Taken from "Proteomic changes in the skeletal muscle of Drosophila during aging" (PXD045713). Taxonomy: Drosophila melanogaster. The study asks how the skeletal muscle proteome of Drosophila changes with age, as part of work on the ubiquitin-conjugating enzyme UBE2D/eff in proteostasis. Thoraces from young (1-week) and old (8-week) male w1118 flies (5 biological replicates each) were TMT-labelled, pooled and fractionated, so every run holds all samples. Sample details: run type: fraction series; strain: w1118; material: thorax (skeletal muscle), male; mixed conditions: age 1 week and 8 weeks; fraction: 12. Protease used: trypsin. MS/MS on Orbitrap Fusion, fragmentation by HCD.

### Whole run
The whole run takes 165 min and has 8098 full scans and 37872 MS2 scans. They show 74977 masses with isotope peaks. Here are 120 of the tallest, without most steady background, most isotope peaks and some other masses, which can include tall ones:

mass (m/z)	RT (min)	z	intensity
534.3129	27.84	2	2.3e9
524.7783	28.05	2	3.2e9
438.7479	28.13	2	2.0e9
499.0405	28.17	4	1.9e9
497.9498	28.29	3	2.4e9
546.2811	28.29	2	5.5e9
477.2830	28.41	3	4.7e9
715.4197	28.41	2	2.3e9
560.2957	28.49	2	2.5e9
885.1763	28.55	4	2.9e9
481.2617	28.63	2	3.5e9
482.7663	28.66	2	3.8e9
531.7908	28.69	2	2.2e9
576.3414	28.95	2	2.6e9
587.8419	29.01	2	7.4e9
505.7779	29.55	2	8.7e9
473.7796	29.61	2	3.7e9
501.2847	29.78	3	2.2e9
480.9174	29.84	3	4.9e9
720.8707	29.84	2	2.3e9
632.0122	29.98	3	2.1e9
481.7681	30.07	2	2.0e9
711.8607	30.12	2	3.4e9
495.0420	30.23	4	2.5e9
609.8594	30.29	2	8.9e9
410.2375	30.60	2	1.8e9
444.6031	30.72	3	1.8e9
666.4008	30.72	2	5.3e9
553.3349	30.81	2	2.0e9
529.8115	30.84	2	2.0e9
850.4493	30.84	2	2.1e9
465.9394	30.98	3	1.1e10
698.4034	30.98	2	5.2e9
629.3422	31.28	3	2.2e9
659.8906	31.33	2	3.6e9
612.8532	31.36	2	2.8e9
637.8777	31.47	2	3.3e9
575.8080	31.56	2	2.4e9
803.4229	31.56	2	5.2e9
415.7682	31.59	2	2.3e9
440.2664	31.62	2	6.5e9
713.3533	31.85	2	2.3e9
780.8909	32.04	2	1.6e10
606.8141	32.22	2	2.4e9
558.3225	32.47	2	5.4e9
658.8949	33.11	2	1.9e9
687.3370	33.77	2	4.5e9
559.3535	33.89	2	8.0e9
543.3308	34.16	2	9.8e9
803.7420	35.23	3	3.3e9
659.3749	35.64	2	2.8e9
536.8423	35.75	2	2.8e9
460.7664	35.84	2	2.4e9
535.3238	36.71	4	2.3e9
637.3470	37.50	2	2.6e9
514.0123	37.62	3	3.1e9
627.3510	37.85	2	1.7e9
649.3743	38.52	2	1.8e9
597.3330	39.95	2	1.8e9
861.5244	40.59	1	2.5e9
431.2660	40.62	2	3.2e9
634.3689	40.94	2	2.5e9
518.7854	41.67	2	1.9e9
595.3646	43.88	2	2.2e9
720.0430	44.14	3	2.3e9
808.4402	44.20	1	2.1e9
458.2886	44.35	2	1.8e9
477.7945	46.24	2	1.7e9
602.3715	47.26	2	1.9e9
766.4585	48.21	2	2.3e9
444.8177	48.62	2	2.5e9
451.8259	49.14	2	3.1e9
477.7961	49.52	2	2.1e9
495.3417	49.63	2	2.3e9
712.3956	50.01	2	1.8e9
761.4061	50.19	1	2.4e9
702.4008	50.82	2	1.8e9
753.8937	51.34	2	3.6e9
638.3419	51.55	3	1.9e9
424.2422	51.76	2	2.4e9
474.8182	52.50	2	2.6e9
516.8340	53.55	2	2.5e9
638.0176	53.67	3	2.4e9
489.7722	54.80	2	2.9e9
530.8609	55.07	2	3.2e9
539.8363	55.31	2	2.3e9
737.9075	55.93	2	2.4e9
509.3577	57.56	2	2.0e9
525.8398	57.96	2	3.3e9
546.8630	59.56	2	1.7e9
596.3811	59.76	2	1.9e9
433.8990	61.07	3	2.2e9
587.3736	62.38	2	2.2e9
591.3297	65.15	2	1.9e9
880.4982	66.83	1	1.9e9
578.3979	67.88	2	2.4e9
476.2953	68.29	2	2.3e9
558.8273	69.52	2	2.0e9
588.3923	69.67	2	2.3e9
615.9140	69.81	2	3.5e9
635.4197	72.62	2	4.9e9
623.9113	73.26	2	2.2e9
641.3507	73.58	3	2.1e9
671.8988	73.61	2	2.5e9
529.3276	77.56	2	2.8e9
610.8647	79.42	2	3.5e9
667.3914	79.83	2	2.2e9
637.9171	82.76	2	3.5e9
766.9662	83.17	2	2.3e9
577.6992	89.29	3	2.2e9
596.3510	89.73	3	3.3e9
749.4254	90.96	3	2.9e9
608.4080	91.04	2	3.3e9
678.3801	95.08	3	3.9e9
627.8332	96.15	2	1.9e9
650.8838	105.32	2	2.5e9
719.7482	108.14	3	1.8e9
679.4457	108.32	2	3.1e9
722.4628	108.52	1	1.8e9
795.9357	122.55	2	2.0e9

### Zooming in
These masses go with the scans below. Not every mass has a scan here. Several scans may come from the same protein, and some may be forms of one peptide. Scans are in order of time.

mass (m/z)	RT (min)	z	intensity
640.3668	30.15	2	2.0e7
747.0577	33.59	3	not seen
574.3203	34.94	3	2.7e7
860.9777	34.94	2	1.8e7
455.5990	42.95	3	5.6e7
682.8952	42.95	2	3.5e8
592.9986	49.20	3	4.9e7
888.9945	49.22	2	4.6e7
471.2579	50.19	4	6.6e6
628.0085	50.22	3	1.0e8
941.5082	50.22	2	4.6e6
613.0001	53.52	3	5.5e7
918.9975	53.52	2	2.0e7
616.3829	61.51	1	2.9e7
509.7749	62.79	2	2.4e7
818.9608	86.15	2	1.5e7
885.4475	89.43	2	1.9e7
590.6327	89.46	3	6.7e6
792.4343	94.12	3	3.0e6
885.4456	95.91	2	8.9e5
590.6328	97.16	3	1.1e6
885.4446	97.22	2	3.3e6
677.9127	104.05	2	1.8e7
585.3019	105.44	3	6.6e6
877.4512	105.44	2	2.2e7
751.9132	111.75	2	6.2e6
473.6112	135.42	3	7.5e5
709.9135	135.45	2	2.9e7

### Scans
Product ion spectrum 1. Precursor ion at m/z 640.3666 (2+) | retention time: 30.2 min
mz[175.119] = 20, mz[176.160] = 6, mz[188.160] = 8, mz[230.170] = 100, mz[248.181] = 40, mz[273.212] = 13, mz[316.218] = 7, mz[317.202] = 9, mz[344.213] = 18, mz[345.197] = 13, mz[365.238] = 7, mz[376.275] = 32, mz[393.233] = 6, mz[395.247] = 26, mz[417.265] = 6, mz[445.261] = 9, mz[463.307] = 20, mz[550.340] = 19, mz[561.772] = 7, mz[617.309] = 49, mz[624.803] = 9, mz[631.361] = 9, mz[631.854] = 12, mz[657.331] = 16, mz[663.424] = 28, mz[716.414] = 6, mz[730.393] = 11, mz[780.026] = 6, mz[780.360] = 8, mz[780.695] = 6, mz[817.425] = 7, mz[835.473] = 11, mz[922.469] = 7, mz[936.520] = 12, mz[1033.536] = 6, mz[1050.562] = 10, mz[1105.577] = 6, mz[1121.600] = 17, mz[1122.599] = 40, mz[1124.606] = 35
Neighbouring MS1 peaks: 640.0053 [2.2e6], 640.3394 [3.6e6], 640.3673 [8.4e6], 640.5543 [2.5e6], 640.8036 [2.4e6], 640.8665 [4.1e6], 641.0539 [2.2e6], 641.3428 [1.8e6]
Leading candidate: (tmt)-NTGDISSK(tmt) 99%
Protein: SAXO downstream of blistered (Sdb, A1Z9M5)
Explained peaks: 230.170 is whole tag; 617.309 is b4; 376.275 is y1; 663.424 is y4; 463.307 is y2; 550.340 is y3; 344.213 is b1; 631.854 is parent-NH3^2; 936.520 is y7; 835.473 is y6; 730.393 is b5; 445.261 is b2; 631.361 is parent-H2O^2; 316.218 is a1; 817.425 is b6; 417.265 is a2

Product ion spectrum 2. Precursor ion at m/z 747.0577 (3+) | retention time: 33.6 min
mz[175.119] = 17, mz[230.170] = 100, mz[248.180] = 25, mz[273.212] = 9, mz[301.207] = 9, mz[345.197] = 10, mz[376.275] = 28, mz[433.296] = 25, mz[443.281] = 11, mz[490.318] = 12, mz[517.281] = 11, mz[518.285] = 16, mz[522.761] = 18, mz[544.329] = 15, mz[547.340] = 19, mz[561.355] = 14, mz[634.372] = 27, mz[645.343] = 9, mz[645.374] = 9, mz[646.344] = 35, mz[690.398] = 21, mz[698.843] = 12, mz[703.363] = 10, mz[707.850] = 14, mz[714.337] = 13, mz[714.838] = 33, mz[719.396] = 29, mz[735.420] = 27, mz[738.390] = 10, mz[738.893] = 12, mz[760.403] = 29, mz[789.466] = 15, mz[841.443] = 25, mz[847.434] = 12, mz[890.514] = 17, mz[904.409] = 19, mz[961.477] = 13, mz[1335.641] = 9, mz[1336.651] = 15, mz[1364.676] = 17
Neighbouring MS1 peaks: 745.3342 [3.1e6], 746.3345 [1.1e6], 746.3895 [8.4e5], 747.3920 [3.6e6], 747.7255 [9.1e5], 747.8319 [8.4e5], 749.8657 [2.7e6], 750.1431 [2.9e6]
Leading candidate: (tmt)-NVTTDSNTANGSLTSNGK(tmt) 99%
Protein: SAXO downstream of blistered (Sdb, A1Z9M5)
Explained peaks: 230.170 is whole tag; 760.403 is b5; 376.275 is y1; 735.420 is y5; 634.372 is y4; 433.296 is y2; 547.340 is y3; 544.329 is b3; 961.477 is b7; 847.434 is b6; 443.281 is b2; 645.374 is b4

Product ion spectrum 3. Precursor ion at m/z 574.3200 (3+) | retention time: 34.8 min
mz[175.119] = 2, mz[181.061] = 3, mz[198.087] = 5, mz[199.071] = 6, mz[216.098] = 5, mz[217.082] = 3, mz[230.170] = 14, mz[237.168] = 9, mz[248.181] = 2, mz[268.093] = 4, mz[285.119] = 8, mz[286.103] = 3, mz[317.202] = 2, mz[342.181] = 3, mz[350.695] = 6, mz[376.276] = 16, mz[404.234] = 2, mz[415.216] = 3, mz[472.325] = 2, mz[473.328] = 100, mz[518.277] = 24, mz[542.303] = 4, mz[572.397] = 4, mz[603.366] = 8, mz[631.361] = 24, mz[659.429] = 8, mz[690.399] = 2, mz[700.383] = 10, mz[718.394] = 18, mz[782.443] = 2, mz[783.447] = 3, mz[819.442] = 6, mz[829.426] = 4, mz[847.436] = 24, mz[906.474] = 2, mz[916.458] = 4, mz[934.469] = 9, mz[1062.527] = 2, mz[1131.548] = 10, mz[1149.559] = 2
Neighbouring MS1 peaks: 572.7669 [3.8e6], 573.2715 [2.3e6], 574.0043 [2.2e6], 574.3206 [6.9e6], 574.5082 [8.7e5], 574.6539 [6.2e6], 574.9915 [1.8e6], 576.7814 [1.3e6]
Leading candidate: (tmt)-SSNLSESQSVPK(tmt) 99%
Protein: SAXO downstream of blistered (Sdb, A1Z9M5)
Explained peaks: 473.328 is y2; 631.361 is b4; 518.277 is b3; 847.436 is b6; 718.394 is b5; 376.276 is y1; 230.170 is whole tag; 700.383 is b5-H2O; 1131.548 is b9-H2O; 237.168 is y2^2; 934.469 is b7; 603.366 is a4; 659.429 is y4; 199.071 is SE-H2O internal; 819.442 is a6; 198.087 is SQ-H2O internal; 216.098 is SQ internal; 572.397 is y3; 916.458 is b7-H2O; 829.426 is b6-H2O; 217.082 is SE internal; 690.399 is a5; 404.234 is b2; 1062.527 is b8; 906.474 is a7; 317.202 is b1; 1149.559 is b9

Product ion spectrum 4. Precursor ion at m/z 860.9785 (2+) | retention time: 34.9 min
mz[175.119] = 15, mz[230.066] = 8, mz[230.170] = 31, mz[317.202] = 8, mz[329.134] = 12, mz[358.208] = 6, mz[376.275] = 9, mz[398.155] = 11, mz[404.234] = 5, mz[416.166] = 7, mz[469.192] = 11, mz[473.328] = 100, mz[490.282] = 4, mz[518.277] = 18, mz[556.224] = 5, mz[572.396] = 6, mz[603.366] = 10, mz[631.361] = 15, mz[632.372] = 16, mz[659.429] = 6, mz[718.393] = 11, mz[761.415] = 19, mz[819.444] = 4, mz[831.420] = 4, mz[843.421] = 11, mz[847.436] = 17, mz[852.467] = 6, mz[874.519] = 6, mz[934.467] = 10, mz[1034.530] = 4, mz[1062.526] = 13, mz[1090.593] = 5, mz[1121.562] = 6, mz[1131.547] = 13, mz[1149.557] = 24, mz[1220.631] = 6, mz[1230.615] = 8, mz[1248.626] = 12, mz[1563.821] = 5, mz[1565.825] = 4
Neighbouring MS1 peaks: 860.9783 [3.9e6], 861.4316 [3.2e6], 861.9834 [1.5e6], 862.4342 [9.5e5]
The same neutral mass as scan 3, at another charge and at about the same time. Shared peaks include that scan's b6, b7, b8, b9, y1, y2, y3 and y4.
Leading candidate: (tmt)-SSNLSESQSVPK(tmt) 99%
Protein: SAXO downstream of blistered (Sdb, A1Z9M5)
Explained peaks: 473.328 is y2; 230.170 is whole tag; 1149.557 is b9; 518.277 is b3; 847.436 is b6; 631.361 is b4; 1062.526 is b8; 1131.547 is b9-H2O; 1248.626 is b10; 718.393 is b5; 603.366 is a4; 934.467 is b7; 376.275 is y1; 1230.615 is b10-H2O; 317.202 is b1; 659.429 is y4; 572.396 is y3; 874.519 is y6; 1220.631 is a10; 1121.562 is a9; 852.467 is parent-NH3^2; 404.234 is b2; 1090.593 is y8; 490.282 is a3; 1034.530 is a8; 819.444 is a6

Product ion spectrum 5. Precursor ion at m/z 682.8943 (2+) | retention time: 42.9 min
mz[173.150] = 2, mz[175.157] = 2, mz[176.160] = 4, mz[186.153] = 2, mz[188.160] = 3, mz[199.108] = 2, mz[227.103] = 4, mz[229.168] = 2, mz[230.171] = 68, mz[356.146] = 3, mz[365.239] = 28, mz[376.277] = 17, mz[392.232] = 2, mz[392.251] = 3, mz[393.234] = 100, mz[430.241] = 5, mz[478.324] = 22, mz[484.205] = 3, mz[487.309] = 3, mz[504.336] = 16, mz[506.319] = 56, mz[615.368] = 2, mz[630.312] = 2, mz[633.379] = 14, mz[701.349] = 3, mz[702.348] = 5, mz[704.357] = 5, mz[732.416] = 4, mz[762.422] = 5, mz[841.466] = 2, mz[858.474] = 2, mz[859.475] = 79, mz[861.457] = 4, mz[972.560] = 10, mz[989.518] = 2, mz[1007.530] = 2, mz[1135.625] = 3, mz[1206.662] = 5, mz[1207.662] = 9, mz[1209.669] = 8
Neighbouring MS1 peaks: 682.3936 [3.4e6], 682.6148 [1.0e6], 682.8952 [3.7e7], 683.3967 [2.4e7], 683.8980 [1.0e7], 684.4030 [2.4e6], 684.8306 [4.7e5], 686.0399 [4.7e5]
Leading candidate: (tmt)-YIPEEQK(tmt) 99%
Protein: Calpain-A (CalpA, Q11002)
Explained peaks: 393.234 is b1; 859.475 is y5; 230.171 is whole tag; 506.319 is b2; 365.239 is a1; 478.324 is a2; 376.277 is y1; 504.336 is y2; 633.379 is y3; 972.560 is y6; 762.422 is y4; 430.241 is y5^2; 861.457 is b5; 732.416 is b4; 227.103 is PE internal; 356.146 is PEE internal; 484.205 is PEEQ internal; 487.309 is y2-NH3; 615.368 is y3-H2O; 841.466 is y5-H2O; 989.518 is b6; 199.108 is PE-CO internal

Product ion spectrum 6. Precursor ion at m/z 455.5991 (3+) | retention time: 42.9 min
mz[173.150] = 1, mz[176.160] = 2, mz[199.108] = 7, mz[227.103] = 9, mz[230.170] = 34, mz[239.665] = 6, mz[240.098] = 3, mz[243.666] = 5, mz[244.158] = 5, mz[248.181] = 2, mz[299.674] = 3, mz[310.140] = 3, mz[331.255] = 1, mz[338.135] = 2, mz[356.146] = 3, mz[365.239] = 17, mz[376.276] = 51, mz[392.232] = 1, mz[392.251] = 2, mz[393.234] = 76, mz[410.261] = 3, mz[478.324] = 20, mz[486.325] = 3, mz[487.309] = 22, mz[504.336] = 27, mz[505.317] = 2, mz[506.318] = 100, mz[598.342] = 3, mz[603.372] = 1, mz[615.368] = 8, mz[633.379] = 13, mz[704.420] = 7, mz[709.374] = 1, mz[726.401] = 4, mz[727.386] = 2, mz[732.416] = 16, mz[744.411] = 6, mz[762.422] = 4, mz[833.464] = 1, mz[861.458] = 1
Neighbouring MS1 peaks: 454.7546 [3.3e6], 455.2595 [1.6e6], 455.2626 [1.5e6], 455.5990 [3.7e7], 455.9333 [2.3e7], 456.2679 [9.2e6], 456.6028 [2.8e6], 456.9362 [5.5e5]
The same neutral mass as scan 5, in a different charge state and at about the same time. Shared peaks include scan 5's b1, b2, b4, b5, y1, y2, y3 and y4.
Leading candidate: (tmt)-YIPEEQK(tmt) 99%
Protein: Calpain-A (CalpA, Q11002)
Explained peaks: 506.318 is b2; 393.234 is b1; 376.276 is y1; 230.170 is whole tag; 504.336 is y2; 487.309 is y2-NH3; 478.324 is a2; 365.239 is a1; 732.416 is b4; 633.379 is y3; 227.103 is PE internal; 615.368 is y3-H2O; 704.420 is a4; 199.108 is PE-CO internal; 744.411 is y4-H2O; 244.158 is y2-NH3^2; 762.422 is y4; 486.325 is y2-H2O; 356.146 is PEE internal; 338.135 is PEE-H2O internal; 861.458 is b5; 603.372 is b3; 833.464 is a5

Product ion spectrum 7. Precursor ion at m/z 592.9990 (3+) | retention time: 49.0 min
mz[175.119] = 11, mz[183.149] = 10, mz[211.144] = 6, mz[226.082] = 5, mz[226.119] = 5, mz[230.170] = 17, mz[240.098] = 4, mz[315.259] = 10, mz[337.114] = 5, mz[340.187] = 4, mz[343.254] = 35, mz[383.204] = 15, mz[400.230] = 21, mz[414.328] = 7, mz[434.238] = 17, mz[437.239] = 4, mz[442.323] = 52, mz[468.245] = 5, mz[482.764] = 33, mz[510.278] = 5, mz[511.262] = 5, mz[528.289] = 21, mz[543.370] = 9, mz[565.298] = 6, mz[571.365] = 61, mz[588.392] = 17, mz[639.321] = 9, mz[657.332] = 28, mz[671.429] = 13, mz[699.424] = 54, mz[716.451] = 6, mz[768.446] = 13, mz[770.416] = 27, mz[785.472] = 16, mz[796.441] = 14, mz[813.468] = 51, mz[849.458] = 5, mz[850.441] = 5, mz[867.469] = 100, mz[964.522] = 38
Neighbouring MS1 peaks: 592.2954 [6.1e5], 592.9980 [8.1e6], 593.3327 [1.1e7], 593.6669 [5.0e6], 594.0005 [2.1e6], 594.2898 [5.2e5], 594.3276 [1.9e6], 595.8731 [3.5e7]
Leading candidate: (tmt)-LVEQNPPLEQPQR 99%
Protein: Serine/threonine-protein phosphatase 2A activator (Ptpa, Q9VQQ0)
Explained peaks: 867.469 is y7; 571.365 is b3; 699.424 is b4; 442.323 is b2; 813.468 is b5; 964.522 is y8; 343.254 is b1; 482.764 is y8^2; 657.332 is y5; 770.416 is y6; 528.289 is y4; 400.230 is y3; 230.170 is whole tag; 434.238 is y7^2; 785.472 is a5; 383.204 is y3-NH3; 796.441 is b5-NH3; 671.429 is a4; 175.119 is y1; 315.259 is a1; 183.149 is PL-CO internal; 543.370 is a3; 639.321 is y5-H2O; 414.328 is a2; 211.144 is PL internal; 565.298 is PPLEQ internal; 468.245 is PLEQ internal; 511.262 is y4-NH3; 850.441 is y7-NH3; 849.458 is y7-H2O; 226.119 is QP internal; 510.278 is y4-H2O; 437.239 is PPLE internal; 340.187 is PLE internal

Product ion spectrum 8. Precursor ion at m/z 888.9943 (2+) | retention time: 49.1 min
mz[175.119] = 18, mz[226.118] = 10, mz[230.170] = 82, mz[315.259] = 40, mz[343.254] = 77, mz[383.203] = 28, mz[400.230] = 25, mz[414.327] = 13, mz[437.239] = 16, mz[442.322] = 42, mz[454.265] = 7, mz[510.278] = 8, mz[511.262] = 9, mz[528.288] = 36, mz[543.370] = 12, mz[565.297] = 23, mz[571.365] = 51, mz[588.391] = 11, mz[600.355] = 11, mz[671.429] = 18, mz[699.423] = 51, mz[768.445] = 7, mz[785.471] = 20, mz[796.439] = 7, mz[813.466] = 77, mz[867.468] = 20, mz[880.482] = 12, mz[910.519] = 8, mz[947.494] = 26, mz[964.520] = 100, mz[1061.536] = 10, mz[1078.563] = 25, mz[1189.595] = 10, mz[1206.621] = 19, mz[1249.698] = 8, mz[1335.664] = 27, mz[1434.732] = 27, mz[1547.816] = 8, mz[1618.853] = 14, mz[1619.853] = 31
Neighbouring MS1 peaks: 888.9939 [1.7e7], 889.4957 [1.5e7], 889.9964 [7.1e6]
Same neutral mass as scan 7, in a different charge state and at about the same time. Shared peaks include scan 7's b3, b4, b5, y1, y3, y4, y7 and y8.
Leading candidate: (tmt)-LVEQNPPLEQPQR 99%
Protein: Serine/threonine-protein phosphatase 2A activator (Ptpa, Q9VQQ0)
Explained peaks: 964.520 is y8; 230.170 is whole tag; 813.466 is b5; 343.254 is b1; 699.423 is b4; 571.365 is b3; 442.322 is b2; 315.259 is a1; 528.288 is y4; 383.203 is y3-NH3; 1434.732 is y12; 1335.664 is y11; 947.494 is y8-NH3; 400.230 is y3; 1078.563 is y9; 565.297 is PPLEQ internal; 785.471 is a5; 867.468 is y7; 1206.621 is y10; 175.119 is y1; 671.429 is a4; 437.239 is PPLE internal; 414.327 is a2; 880.482 is parent-NH3^2; 543.370 is a3; 226.118 is QP internal; 1189.595 is y10-NH3; 1061.536 is y9-NH3; 511.262 is y4-NH3; 510.278 is y4-H2O; 1249.698 is b9; 910.519 is b6; 796.439 is b5-NH3

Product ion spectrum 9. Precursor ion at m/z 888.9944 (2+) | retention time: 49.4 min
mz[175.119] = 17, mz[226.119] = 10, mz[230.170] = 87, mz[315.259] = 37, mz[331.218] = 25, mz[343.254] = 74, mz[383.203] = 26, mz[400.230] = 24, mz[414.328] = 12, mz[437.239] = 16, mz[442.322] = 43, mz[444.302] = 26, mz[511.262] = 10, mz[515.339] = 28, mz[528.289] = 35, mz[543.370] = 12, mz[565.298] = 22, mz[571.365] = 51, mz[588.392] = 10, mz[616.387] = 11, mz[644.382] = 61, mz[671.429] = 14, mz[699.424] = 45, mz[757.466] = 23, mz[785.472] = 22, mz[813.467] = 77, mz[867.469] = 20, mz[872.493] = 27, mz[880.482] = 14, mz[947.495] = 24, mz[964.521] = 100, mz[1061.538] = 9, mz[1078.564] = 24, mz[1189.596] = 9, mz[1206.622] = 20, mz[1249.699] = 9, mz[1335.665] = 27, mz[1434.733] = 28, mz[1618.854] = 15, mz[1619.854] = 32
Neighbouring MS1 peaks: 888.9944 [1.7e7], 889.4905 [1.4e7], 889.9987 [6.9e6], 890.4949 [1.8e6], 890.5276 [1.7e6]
The same precursor as scan 8 and at about the same time. Recurring here: that scan's y3, y4, y7, y8, y9, y10, y11 and y12.
Leading candidate: (tmt)-LVEQNPPLEQPQR 99%
Protein: Serine/threonine-protein phosphatase 2A activator (Ptpa, Q9VQQ0)
Explained peaks: 964.521 is y8; 230.170 is whole tag; 813.467 is b5; 343.254 is b1; 571.365 is b3; 699.424 is b4; 442.322 is b2; 315.259 is a1; 528.289 is y4; 1434.733 is y12; 1335.665 is y11; 383.203 is y3-NH3; 1078.564 is y9; 947.495 is y8-NH3; 400.230 is y3; 785.472 is a5; 565.298 is PPLEQ internal; 867.469 is y7; 1206.622 is y10; 175.119 is y1; 437.239 is PPLE internal; 880.482 is parent-NH3^2; 671.429 is a4; 414.328 is a2; 543.370 is a3; 226.119 is QP internal; 511.262 is y4-NH3; 1189.596 is y10-NH3; 1249.699 is b9; 1061.538 is y9-NH3

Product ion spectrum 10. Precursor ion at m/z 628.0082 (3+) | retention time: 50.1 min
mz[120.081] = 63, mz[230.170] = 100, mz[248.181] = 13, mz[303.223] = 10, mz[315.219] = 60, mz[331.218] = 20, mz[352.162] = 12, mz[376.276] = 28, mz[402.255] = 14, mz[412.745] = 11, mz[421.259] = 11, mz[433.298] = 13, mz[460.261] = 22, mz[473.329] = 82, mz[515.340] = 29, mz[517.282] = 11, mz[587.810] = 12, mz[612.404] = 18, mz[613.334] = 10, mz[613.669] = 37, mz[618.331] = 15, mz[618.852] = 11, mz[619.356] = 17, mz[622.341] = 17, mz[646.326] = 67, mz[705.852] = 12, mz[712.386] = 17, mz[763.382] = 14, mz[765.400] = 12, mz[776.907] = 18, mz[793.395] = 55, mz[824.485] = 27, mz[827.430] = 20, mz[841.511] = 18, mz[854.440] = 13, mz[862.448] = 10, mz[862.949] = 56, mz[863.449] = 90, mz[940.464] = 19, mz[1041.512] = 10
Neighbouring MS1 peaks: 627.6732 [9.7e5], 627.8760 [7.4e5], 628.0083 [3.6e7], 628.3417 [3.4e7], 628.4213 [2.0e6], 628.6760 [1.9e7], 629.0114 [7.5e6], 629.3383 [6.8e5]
Leading candidate: (tmt)-TEGEFFTPDRPK(tmt) 99%
Protein: SAXO downstream of blistered (Sdb, A1Z9M5)
Explained peaks: 230.170 is whole tag; 473.329 is y2; 646.326 is b4; 120.081 is immonium F; 315.219 is y3^2; 793.395 is b5; 376.276 is y1; 824.485 is y5-NH3; 460.261 is b2; 331.218 is b1; 940.464 is b6; 612.404 is y3-NH3; 841.511 is y5; 618.331 is a4; 765.400 is a5; 412.745 is y5-NH3^2; 517.282 is b3; 421.259 is y5^2; 618.852 is y8^2; 1041.512 is b7; 303.223 is a1

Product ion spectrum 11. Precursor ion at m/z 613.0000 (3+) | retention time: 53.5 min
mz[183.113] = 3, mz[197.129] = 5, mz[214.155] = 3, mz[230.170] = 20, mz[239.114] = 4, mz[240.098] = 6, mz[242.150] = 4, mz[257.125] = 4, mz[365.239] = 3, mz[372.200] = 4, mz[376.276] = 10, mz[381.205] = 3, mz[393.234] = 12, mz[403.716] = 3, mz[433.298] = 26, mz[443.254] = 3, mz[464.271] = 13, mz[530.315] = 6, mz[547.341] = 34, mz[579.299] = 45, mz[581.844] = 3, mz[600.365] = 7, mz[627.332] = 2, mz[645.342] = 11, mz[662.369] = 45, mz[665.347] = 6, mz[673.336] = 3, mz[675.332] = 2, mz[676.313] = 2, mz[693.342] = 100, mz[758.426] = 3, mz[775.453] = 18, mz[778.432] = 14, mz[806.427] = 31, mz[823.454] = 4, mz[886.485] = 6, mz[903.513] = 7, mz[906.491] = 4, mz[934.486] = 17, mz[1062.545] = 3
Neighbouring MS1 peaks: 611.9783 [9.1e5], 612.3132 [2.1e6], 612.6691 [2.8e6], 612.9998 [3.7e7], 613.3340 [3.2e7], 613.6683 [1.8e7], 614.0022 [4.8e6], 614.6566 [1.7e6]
Leading candidate: (tmt)-YADNLQQLDNGK(tmt) 99%
Protein: Ubiquitin carboxyl-terminal hydrolase (Usp5, Q9VZU7)
Explained peaks: 693.342 is b4; 579.299 is b3; 662.369 is y4; 547.341 is y3; 806.427 is b5; 433.298 is y2; 230.170 is whole tag; 775.453 is y5; 934.486 is b6; 778.432 is a5; 464.271 is b2; 393.234 is b1; 645.342 is y4-NH3; 376.276 is y1; 903.513 is y6; 665.347 is a4; 886.485 is y6-NH3; 530.315 is y3-NH3; 906.491 is a6; 242.150 is LQ internal; 257.125 is QQ internal; 1062.545 is b7; 758.426 is y5-NH3; 443.254 is y6-H2O^2; 214.155 is LQ-CO internal; 365.239 is a1; 675.332 is b4-H2O; 676.313 is b4-NH3

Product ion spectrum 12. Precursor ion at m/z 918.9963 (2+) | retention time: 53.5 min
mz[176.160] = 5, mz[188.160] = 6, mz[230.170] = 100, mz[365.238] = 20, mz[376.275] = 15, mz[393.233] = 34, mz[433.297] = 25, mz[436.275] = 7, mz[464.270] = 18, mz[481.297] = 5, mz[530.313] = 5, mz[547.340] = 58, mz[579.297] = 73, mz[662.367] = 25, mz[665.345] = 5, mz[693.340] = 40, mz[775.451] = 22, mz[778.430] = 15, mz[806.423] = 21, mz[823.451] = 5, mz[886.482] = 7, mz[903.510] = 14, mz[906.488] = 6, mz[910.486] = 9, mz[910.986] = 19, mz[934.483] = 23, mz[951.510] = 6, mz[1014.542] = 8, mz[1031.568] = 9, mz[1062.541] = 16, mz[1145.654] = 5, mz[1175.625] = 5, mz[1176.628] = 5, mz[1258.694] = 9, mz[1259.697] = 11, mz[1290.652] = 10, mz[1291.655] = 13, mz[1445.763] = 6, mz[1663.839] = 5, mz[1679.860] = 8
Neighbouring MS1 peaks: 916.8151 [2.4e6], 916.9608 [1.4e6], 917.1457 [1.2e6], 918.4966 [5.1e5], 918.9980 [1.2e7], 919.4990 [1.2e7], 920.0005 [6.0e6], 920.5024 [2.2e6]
Same neutral mass as scan 11, at another charge and at about the same time. The peaks in common include scan 11's b6, b7, y1, y2, y3, y4, y5 and y6.
Leading candidate: (tmt)-YADNLQQLDNGK(tmt) 99%
Protein: Ubiquitin carboxyl-terminal hydrolase (Usp5, Q9VZU7)
Explained peaks: 230.170 is whole tag; 579.297 is b3; 547.340 is y3; 693.340 is b4; 393.233 is b1; 662.367 is y4; 433.297 is y2; 934.483 is b6; 775.451 is y5; 806.423 is b5; 365.238 is a1; 910.986 is parent-NH3^2+i; 464.270 is b2; 1062.541 is b7; 376.275 is y1; 778.430 is a5; 903.510 is y6; 1291.655 is b9+i; 1259.697 is y9+i; 1290.652 is b9; 910.486 is parent-NH3^2; 1031.568 is y7; 1258.694 is y9; 1014.542 is y7-NH3; 436.275 is a2; 886.482 is y6-NH3; 906.488 is a6; 665.345 is a4; 1176.628 is b8+i; 530.313 is y3-NH3; 1175.625 is b8

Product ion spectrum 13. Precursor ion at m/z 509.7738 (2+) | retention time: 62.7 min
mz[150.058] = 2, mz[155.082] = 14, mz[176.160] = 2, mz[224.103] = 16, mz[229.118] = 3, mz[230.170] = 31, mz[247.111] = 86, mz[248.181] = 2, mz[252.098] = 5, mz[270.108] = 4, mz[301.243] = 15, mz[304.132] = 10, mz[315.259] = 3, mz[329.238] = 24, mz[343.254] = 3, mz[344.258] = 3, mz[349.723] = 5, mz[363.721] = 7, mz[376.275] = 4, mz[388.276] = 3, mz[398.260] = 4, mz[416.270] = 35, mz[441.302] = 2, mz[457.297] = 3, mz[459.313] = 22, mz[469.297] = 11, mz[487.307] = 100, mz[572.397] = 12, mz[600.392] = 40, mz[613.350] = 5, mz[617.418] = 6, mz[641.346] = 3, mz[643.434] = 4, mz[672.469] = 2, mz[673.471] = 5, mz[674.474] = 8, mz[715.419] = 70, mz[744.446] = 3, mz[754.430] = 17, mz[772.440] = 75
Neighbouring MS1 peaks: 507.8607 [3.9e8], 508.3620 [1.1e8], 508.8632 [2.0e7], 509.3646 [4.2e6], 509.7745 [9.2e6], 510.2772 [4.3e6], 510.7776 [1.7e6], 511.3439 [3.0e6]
Leading candidate: (tmt)-VSAIDGPM 99%
Protein: Phosphatidylinositol-4,5-bisphosphate 4-phosphatase (Dmel\CG6707, Q9VT69)
Explained peaks: 487.307 is b3; 247.111 is y2; 772.440 is b6; 715.419 is b5; 600.392 is b4; 416.270 is b2; 230.170 is whole tag; 329.238 is b1; 459.313 is a3; 754.430 is b6-H2O; 301.243 is a1; 155.082 is GP internal; 572.397 is a4; 469.297 is b3-H2O; 304.132 is y3; 398.260 is b2-H2O; 270.108 is DGP internal; 388.276 is a2; 744.446 is a6; 229.118 is ID internal; 150.058 is y1

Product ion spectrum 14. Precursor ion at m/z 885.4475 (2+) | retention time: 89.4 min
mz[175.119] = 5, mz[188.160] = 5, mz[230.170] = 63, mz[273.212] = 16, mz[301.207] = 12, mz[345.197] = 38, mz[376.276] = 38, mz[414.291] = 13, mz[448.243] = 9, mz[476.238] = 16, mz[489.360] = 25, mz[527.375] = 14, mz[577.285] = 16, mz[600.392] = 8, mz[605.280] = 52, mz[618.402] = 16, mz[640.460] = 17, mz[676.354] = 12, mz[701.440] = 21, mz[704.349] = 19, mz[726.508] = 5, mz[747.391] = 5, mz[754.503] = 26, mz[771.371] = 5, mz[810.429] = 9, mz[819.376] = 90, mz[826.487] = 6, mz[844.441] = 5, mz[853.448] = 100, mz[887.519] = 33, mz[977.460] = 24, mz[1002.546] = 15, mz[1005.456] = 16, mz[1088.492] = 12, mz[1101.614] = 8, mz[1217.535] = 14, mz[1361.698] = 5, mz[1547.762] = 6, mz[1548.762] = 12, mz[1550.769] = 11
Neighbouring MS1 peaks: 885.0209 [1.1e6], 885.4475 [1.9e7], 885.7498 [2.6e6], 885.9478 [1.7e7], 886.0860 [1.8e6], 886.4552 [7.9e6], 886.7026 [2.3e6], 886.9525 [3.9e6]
Leading candidate: (tmt)-DMEVDWM(ox)ELK(tmt) 99%
Protein: Calpain-A (CalpA, Q11002)
Explained peaks: 853.448 is parent-CH4SO^2; 819.376 is b5; 230.170 is whole tag; 605.280 is b3; 376.276 is y1; 345.197 is b1; 887.519 is y5-CH4SO; 489.360 is y2; 977.460 is a6; 701.440 is y4-CH4SO; 704.349 is b4; 1005.456 is b6; 618.402 is y3; 476.238 is b2; 577.285 is a3; 1002.546 is y6-CH4SO; 1217.535 is b8-CH4SO; 676.354 is a4; 1088.492 is b7-CH4SO; 448.243 is a2; 1101.614 is y7-CH4SO; 600.392 is y3-H2O; 1361.698 is y9-CH4SO

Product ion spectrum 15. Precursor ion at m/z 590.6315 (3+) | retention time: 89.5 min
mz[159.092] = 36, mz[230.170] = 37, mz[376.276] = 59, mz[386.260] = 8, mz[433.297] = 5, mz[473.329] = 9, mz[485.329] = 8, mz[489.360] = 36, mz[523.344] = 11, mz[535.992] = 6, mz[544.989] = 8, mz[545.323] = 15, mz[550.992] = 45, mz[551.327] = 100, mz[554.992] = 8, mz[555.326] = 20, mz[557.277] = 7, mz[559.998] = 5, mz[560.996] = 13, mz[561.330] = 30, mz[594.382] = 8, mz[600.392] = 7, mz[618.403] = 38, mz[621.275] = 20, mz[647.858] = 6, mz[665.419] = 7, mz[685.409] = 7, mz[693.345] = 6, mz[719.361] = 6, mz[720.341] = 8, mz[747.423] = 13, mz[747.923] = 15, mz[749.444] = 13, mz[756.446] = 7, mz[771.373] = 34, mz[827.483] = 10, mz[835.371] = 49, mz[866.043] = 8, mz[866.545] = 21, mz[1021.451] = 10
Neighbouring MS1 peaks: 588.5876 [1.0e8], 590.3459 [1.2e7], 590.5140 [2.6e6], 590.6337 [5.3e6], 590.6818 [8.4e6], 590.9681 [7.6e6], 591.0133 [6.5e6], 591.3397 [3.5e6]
The same neutral mass as scan 14, in a different charge state and at about the same time. A modification may sit on another residue here, which would move the fragments between the two sites. Recurring here: that scan's y1, y2 and y3.
Leading candidate: (tmt)-DM(ox)EVDWMELK(tmt) 99%
Protein: Calpain-A (CalpA, Q11002)
Explained peaks: 376.276 is y1; 835.371 is b5; 618.403 is y3; 230.170 is whole tag; 489.360 is y2; 159.092 is immonium W; 771.373 is b5-CH4SO; 621.275 is b3; 749.444 is y4; 1021.451 is b6; 720.341 is b4; 600.392 is y3-H2O; 557.277 is b3-CH4SO

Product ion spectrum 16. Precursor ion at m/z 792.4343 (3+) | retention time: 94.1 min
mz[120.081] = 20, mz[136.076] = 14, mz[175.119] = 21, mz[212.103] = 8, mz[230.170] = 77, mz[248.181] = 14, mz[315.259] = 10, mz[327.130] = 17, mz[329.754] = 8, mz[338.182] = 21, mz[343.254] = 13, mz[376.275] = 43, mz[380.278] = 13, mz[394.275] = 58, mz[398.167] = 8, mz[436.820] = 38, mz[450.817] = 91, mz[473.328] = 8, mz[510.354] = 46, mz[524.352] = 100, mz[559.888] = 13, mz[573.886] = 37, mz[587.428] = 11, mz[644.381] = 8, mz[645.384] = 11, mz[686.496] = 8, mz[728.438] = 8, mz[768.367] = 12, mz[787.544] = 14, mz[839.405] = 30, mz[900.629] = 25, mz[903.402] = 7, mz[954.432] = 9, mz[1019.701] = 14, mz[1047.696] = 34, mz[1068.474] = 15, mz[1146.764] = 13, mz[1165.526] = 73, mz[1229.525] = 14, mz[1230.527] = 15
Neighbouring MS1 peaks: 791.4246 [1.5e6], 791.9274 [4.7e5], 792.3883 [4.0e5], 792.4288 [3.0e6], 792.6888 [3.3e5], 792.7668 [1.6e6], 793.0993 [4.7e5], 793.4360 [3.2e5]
Leading candidate: (tmt)-K(tmt)VTLFVPNDAAFM(ox)EYR 99%
Protein: AT15809p (mfas-RK, E8NH73)
Explained peaks: 524.352 is b5^2; 450.817 is b4^2; 230.170 is whole tag; 1165.526 is y10-CH4SO; 394.275 is b3^2; 573.886 is b6^2; 1047.696 is b5; 839.405 is y7-CH4SO; 900.629 is b4; 338.182 is y2; 175.119 is y1; 120.081 is immonium F; 327.130 is PND internal; 1230.527 is y10+i; 1068.474 is y9-CH4SO; 1229.525 is y10; 787.544 is b3; 136.076 is immonium Y; 1019.701 is a5; 1146.764 is b6; 768.367 is y6-CH4SO; 587.428 is b1; 954.432 is y8-CH4SO; 212.103 is PN internal; 398.167 is PNDA internal; 728.438 is b9-NH3^2; 686.496 is b2; 903.402 is y7

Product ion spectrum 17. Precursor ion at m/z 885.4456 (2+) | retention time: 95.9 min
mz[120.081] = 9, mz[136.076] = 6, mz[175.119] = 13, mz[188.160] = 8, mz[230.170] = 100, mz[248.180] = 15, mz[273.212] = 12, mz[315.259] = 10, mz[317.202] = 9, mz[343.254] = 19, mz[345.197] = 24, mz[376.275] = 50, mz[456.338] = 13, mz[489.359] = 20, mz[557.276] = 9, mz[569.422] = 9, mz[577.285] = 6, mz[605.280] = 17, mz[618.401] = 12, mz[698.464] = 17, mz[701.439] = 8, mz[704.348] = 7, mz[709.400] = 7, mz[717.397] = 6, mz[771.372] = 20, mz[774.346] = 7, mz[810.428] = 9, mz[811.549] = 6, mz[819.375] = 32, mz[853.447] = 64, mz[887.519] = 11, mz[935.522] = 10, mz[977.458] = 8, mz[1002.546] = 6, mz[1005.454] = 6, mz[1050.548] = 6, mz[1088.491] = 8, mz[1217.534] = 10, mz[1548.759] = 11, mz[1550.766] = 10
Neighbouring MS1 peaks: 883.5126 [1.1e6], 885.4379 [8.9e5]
The same precursor as scan 14, but 6 min later. The peaks in common include that scan's b1, b3, b4, b5, b6, y1, y2 and y3.
Leading candidate: (tmt)-DMEVDWM(ox)ELK(tmt) 99%
Protein: Calpain-A (CalpA, Q11002)
Explained peaks: 230.170 is whole tag; 853.447 is parent-CH4SO^2; 376.275 is y1; 819.375 is b5; 345.197 is b1; 489.359 is y2; 605.280 is b3; 618.401 is y3; 887.519 is y5-CH4SO; 1217.534 is b8-CH4SO; 317.202 is a1; 701.439 is y4-CH4SO; 1088.491 is b7-CH4SO; 977.458 is a6; 704.348 is b4; 577.285 is a3; 1002.546 is y6-CH4SO; 1005.454 is b6

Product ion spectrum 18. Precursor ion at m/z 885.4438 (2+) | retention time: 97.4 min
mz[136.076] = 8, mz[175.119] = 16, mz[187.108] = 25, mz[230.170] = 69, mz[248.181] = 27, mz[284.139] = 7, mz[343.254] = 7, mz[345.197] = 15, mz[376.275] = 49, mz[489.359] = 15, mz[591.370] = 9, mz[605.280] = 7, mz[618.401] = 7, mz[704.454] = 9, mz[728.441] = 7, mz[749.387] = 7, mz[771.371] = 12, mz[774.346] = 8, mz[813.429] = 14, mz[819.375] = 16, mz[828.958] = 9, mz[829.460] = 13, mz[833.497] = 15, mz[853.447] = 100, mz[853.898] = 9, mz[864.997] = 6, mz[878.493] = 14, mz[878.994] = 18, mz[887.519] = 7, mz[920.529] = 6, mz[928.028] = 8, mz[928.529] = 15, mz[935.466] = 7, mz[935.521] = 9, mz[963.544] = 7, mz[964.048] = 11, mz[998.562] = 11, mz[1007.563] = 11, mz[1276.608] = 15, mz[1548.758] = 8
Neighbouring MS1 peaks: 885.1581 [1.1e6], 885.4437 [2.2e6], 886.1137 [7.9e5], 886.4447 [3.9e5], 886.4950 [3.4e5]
Same neutral mass as scan 15, at another charge, but 8 min later. A modification may sit on another residue here, which would move the fragments between the two sites. The peaks in common include scan 15's y1, y2 and y3.
Leading candidate: (tmt)-DMEVDWM(ox)ELK(tmt) 98%
Protein: Calpain-A (CalpA, Q11002)
Explained peaks: 853.447 is parent-CH4SO^2; 230.170 is whole tag; 376.275 is y1; 819.375 is b5; 345.197 is b1; 489.359 is y2; 887.519 is y5-CH4SO; 618.401 is y3; 605.280 is b3

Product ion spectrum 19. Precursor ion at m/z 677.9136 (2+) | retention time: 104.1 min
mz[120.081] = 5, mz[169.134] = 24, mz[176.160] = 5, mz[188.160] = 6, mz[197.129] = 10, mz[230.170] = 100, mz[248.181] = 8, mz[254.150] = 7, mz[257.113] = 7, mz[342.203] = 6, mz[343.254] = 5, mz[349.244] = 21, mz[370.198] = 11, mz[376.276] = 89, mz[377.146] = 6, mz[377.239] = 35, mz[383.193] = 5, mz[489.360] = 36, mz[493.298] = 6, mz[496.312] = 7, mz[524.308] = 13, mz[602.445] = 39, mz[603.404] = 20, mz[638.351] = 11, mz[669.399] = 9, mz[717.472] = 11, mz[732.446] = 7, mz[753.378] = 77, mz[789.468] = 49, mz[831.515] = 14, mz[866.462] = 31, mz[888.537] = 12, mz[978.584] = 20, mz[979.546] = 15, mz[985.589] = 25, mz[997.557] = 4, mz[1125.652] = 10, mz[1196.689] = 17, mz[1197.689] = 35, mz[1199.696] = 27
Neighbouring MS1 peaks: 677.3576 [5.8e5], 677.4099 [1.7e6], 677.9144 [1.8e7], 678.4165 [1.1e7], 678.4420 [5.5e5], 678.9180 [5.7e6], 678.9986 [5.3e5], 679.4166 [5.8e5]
Leading candidate: (tmt)-FFNDLIK(tmt) 99%
Protein: Serine/threonine-protein phosphatase rdgC (rdgC, P40421)
Explained peaks: 230.170 is whole tag; 376.276 is y1; 753.378 is b4; 602.445 is y3; 489.360 is y2; 377.239 is b1; 866.462 is b5; 349.244 is a1; 978.584 is y6; 979.546 is b6; 831.515 is y5; 524.308 is b2; 717.472 is y4; 638.351 is b3; 669.399 is parent-NH3^2; 496.312 is a2; 377.146 is FND internal; 342.203 is DLI internal; 120.081 is immonium F

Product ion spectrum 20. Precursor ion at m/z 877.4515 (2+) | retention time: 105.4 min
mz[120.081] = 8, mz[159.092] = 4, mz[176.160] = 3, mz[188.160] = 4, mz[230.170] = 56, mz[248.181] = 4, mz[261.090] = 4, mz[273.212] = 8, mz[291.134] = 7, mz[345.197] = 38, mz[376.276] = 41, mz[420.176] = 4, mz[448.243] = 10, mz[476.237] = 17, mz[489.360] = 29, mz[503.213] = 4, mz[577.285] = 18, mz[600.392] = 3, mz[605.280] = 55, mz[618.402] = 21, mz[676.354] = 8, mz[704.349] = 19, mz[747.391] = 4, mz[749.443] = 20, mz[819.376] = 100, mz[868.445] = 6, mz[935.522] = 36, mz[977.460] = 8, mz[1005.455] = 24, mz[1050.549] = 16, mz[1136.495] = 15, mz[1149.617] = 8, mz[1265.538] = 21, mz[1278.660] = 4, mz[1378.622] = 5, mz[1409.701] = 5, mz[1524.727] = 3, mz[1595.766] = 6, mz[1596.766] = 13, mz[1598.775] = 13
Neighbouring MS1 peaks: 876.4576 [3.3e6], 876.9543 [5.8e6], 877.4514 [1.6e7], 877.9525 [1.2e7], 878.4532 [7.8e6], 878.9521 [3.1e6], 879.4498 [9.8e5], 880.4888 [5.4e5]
Against scan 15, this peptide measures about 15.98 Da lighter. Recurring here: that scan's y1, y2, y3 and y4. Shifted by that mass: scan 15's b3 to 605.280, b4 to 704.349, b5 to 819.376, b6 to 1005.455.
Leading candidate: (tmt)-DMEVDWMELK(tmt) 99%
Protein: Calpain-A (CalpA, Q11002)
Explained peaks: 819.376 is b5; 230.170 is whole tag; 605.280 is b3; 376.276 is y1; 345.197 is b1; 935.522 is y5; 489.360 is y2; 1005.455 is b6; 1265.538 is b8; 618.402 is y3; 749.443 is y4; 704.349 is b4; 577.285 is a3; 476.237 is b2; 1050.549 is y6; 1136.495 is b7; 448.243 is a2; 977.460 is a6; 1149.617 is y7; 676.354 is a4; 868.445 is parent-H2O^2; 1378.622 is b9; 1409.701 is y9; 1278.660 is y8; 159.092 is immonium W; 261.090 is ME internal; 600.392 is y3-H2O

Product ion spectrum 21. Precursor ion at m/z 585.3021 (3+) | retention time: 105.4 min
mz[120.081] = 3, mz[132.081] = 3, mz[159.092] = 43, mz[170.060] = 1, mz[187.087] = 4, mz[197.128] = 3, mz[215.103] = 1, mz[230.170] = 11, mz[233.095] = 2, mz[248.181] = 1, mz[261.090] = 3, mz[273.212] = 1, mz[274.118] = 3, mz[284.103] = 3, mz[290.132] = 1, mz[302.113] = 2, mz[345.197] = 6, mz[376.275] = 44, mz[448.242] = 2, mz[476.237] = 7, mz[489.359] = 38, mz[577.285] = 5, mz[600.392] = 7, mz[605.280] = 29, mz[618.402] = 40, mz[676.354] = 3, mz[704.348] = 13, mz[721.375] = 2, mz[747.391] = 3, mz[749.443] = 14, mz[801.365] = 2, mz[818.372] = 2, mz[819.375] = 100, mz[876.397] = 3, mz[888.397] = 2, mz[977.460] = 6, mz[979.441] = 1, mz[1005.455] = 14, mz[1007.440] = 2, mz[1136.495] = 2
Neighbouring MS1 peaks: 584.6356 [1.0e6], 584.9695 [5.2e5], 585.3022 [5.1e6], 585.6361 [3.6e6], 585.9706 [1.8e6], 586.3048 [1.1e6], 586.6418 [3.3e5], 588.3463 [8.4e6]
Same neutral mass as scan 20, at another charge and at about the same time. The peaks in common include scan 20's b4, b5, b6, b7, y1, y2, y3 and y4.
Leading candidate: (tmt)-DMEVDWMELK(tmt) 99%
Protein: Calpain-A (CalpA, Q11002)
Explained peaks: 819.375 is b5; 376.275 is y1; 159.092 is immonium W; 618.402 is y3; 489.359 is y2; 605.280 is b3; 1005.455 is b6; 749.443 is y4; 704.348 is b4; 230.170 is whole tag; 600.392 is y3-H2O; 476.237 is b2; 977.460 is a6; 345.197 is b1; 577.285 is a3; 261.090 is ME internal; 676.354 is a4; 274.118 is DW-CO internal; 302.113 is DW internal; 233.095 is ME-CO internal; 448.242 is a2; 801.365 is b5-H2O; 1136.495 is b7; 215.103 is VD internal

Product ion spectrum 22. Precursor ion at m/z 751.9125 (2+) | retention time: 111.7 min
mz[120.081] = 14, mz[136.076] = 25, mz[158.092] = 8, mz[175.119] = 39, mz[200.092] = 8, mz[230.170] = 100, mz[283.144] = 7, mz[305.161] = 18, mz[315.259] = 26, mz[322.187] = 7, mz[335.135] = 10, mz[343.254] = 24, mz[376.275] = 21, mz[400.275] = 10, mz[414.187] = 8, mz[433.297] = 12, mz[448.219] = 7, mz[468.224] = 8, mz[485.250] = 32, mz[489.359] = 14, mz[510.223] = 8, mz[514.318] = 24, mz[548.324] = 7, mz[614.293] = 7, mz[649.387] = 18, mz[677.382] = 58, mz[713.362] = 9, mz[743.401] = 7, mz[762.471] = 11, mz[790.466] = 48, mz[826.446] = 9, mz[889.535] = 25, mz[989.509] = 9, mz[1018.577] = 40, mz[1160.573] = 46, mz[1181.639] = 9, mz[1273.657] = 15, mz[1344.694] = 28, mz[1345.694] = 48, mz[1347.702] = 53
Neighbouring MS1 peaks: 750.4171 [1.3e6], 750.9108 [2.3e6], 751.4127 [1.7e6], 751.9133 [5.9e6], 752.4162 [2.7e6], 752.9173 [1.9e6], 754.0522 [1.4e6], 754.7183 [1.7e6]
Leading candidate: (tmt)-IGNYIVEYFR 99%
Protein: Myomesin and myosin binding protein (MnM, Q9VZT8)
Explained peaks: 230.170 is whole tag; 677.382 is b4; 790.466 is b5; 1160.573 is y9; 1018.577 is b7; 175.119 is y1; 485.250 is y3; 315.259 is a1; 889.535 is b6; 136.076 is immonium Y; 514.318 is b3; 343.254 is b1; 305.161 is y2-NH3; 649.387 is a4; 120.081 is immonium F; 762.471 is a5; 400.275 is b2; 335.135 is GNY internal; 989.509 is y7; 1181.639 is b8; 713.362 is y5; 826.446 is y6; 158.092 is y1-NH3; 468.224 is y3-NH3; 322.187 is y2; 614.293 is y4; 743.401 is parent-NH3^2; 448.219 is GNYI internal

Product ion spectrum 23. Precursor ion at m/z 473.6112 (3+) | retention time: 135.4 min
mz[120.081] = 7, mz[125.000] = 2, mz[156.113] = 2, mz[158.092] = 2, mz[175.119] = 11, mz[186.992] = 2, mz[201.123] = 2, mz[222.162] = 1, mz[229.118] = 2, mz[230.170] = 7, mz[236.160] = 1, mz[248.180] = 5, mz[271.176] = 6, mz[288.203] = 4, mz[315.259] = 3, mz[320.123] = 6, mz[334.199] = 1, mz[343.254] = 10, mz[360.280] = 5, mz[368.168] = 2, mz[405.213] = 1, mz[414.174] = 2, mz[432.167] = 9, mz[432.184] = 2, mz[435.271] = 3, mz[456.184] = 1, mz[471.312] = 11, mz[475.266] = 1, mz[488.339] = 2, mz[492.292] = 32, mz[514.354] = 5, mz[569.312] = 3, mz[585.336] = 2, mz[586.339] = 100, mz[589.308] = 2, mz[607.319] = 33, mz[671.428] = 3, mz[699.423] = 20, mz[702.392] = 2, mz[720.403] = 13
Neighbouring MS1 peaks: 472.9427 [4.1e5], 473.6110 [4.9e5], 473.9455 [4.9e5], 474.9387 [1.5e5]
Leading candidate: (tmt)-LQDLLDGFIR 99%
Protein: Eukaryotic translation initiation factor 5 (eIF5, Q9VXK6)
Explained peaks: 586.339 is b3; 607.319 is y5; 492.292 is y4; 699.423 is b4; 720.403 is y6; 175.119 is y1; 471.312 is b2; 343.254 is b1; 120.081 is immonium F; 230.170 is whole tag; 271.176 is y2-NH3; 320.123 is DGF internal; 288.203 is y2; 315.259 is a1; 671.428 is a4; 569.312 is b3-NH3; 435.271 is y3; 589.308 is y5-H2O; 158.092 is y1-NH3; 201.123 is DL-CO internal; 702.392 is y6-H2O; 229.118 is DL internal; 475.266 is y4-NH3

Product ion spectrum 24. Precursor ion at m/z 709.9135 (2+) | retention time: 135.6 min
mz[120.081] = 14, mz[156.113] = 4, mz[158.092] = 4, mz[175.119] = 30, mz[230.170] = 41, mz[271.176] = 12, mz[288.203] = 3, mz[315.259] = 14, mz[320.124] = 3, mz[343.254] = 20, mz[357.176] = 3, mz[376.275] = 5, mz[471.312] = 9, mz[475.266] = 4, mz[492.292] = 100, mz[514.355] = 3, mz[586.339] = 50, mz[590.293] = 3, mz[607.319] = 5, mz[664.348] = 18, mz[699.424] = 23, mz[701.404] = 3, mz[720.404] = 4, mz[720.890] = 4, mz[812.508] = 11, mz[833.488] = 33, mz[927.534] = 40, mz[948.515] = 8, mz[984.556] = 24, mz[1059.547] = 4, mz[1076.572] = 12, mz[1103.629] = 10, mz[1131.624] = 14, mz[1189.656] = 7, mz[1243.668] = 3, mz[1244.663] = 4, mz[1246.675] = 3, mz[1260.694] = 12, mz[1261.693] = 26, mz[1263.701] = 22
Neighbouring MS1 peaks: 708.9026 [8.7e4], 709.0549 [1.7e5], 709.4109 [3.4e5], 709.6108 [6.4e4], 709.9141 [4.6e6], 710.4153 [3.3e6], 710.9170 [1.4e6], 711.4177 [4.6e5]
Same neutral mass as scan 23, at another charge and at about the same time. Shared peaks include scan 23's b2, b3, b4, y1, y2, y4, y5 and y6.
Leading candidate: (tmt)-LQDLLDGFIR 99%
Protein: Eukaryotic translation initiation factor 5 (eIF5, Q9VXK6)
Explained peaks: 492.292 is y4; 586.339 is b3; 230.170 is whole tag; 927.534 is b6; 833.488 is y7; 175.119 is y1; 984.556 is b7; 699.424 is b4; 343.254 is b1; 315.259 is a1; 120.081 is immonium F; 1131.624 is b8; 1076.572 is y9; 271.176 is y2-NH3; 812.508 is b5; 1103.629 is a8; 471.312 is b2; 948.515 is y8; 607.319 is y5; 158.092 is y1-NH3; 720.404 is y6; 475.266 is y4-NH3; 1059.547 is y9-NH3; 357.176 is QDL internal; 288.203 is y2; 701.404 is parent-NH3^2; 590.293 is y5-NH3; 320.124 is DGF internal

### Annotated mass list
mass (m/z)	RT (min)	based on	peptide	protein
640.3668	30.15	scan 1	(tmt)-NTGDISSK(tmt)	Sdb
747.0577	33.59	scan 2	(tmt)-NVTTDSNTANGSLTSNGK(tmt)	Sdb
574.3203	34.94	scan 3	(tmt)-SSNLSESQSVPK(tmt)	Sdb
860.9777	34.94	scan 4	(tmt)-SSNLSESQSVPK(tmt)	Sdb
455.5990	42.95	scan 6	(tmt)-YIPEEQK(tmt)	CalpA
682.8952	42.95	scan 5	(tmt)-YIPEEQK(tmt)	CalpA
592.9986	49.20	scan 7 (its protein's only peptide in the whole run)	(tmt)-LVEQNPPLEQPQR	Ptpa (rests on one peptide)
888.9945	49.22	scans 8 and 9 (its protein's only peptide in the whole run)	(tmt)-LVEQNPPLEQPQR	Ptpa (rests on one peptide)
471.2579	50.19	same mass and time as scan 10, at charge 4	(tmt)-TEGEFFTPDRPK(tmt)	Sdb
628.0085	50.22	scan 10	(tmt)-TEGEFFTPDRPK(tmt)	Sdb
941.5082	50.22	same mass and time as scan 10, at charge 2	(tmt)-TEGEFFTPDRPK(tmt)	Sdb
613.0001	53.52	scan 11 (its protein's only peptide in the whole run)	(tmt)-YADNLQQLDNGK(tmt)	Usp5 (rests on one peptide)
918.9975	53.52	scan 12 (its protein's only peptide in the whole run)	(tmt)-YADNLQQLDNGK(tmt)	Usp5 (rests on one peptide)
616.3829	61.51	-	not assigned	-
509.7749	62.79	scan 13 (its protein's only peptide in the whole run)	(tmt)-VSAIDGPM	Phosphatidylinositol-4,5-bisphosphate 4-phosphatase (Q9VT69) (rests on one peptide)
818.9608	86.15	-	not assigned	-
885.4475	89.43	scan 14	(tmt)-DMEVDWM(ox)ELK(tmt)	CalpA
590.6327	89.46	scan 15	(tmt)-DM(ox)EVDWMELK(tmt)	CalpA
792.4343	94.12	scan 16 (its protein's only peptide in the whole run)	(tmt)-K(tmt)VTLFVPNDAAFM(ox)EYR	mfas-RK (rests on one peptide)
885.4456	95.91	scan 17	(tmt)-DMEVDWM(ox)ELK(tmt)	CalpA
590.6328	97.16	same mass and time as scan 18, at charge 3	(tmt)-DMEVDWM(ox)ELK(tmt)	CalpA
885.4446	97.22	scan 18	(tmt)-DMEVDWM(ox)ELK(tmt)	CalpA
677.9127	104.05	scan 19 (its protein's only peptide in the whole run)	(tmt)-FFNDLIK(tmt)	rdgC (rests on one peptide)
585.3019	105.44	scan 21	(tmt)-DMEVDWMELK(tmt)	CalpA
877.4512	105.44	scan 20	(tmt)-DMEVDWMELK(tmt)	CalpA
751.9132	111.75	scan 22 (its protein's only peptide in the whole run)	(tmt)-IGNYIVEYFR	MnM (rests on one peptide)
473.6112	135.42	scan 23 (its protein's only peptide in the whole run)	(tmt)-LQDLLDGFIR	eIF5 (rests on one peptide)
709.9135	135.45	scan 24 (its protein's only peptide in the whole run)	(tmt)-LQDLLDGFIR	eIF5 (rests on one peptide)

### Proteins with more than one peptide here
- Scans 1, 2, 3, 4 and 10: 4 peptides of SAXO downstream of blistered (Sdb, A1Z9M5). These scans cover residues 269-280, 3183-3194, 3647-3654 and 3793-3810 of its 4012 residues.
- Scans 5, 6, 14, 15, 17, 18, 20 and 21: 2 peptides of Calpain-A (CalpA, Q11002). These scans cover residues 348-354 and 596-605 of its 828 residues.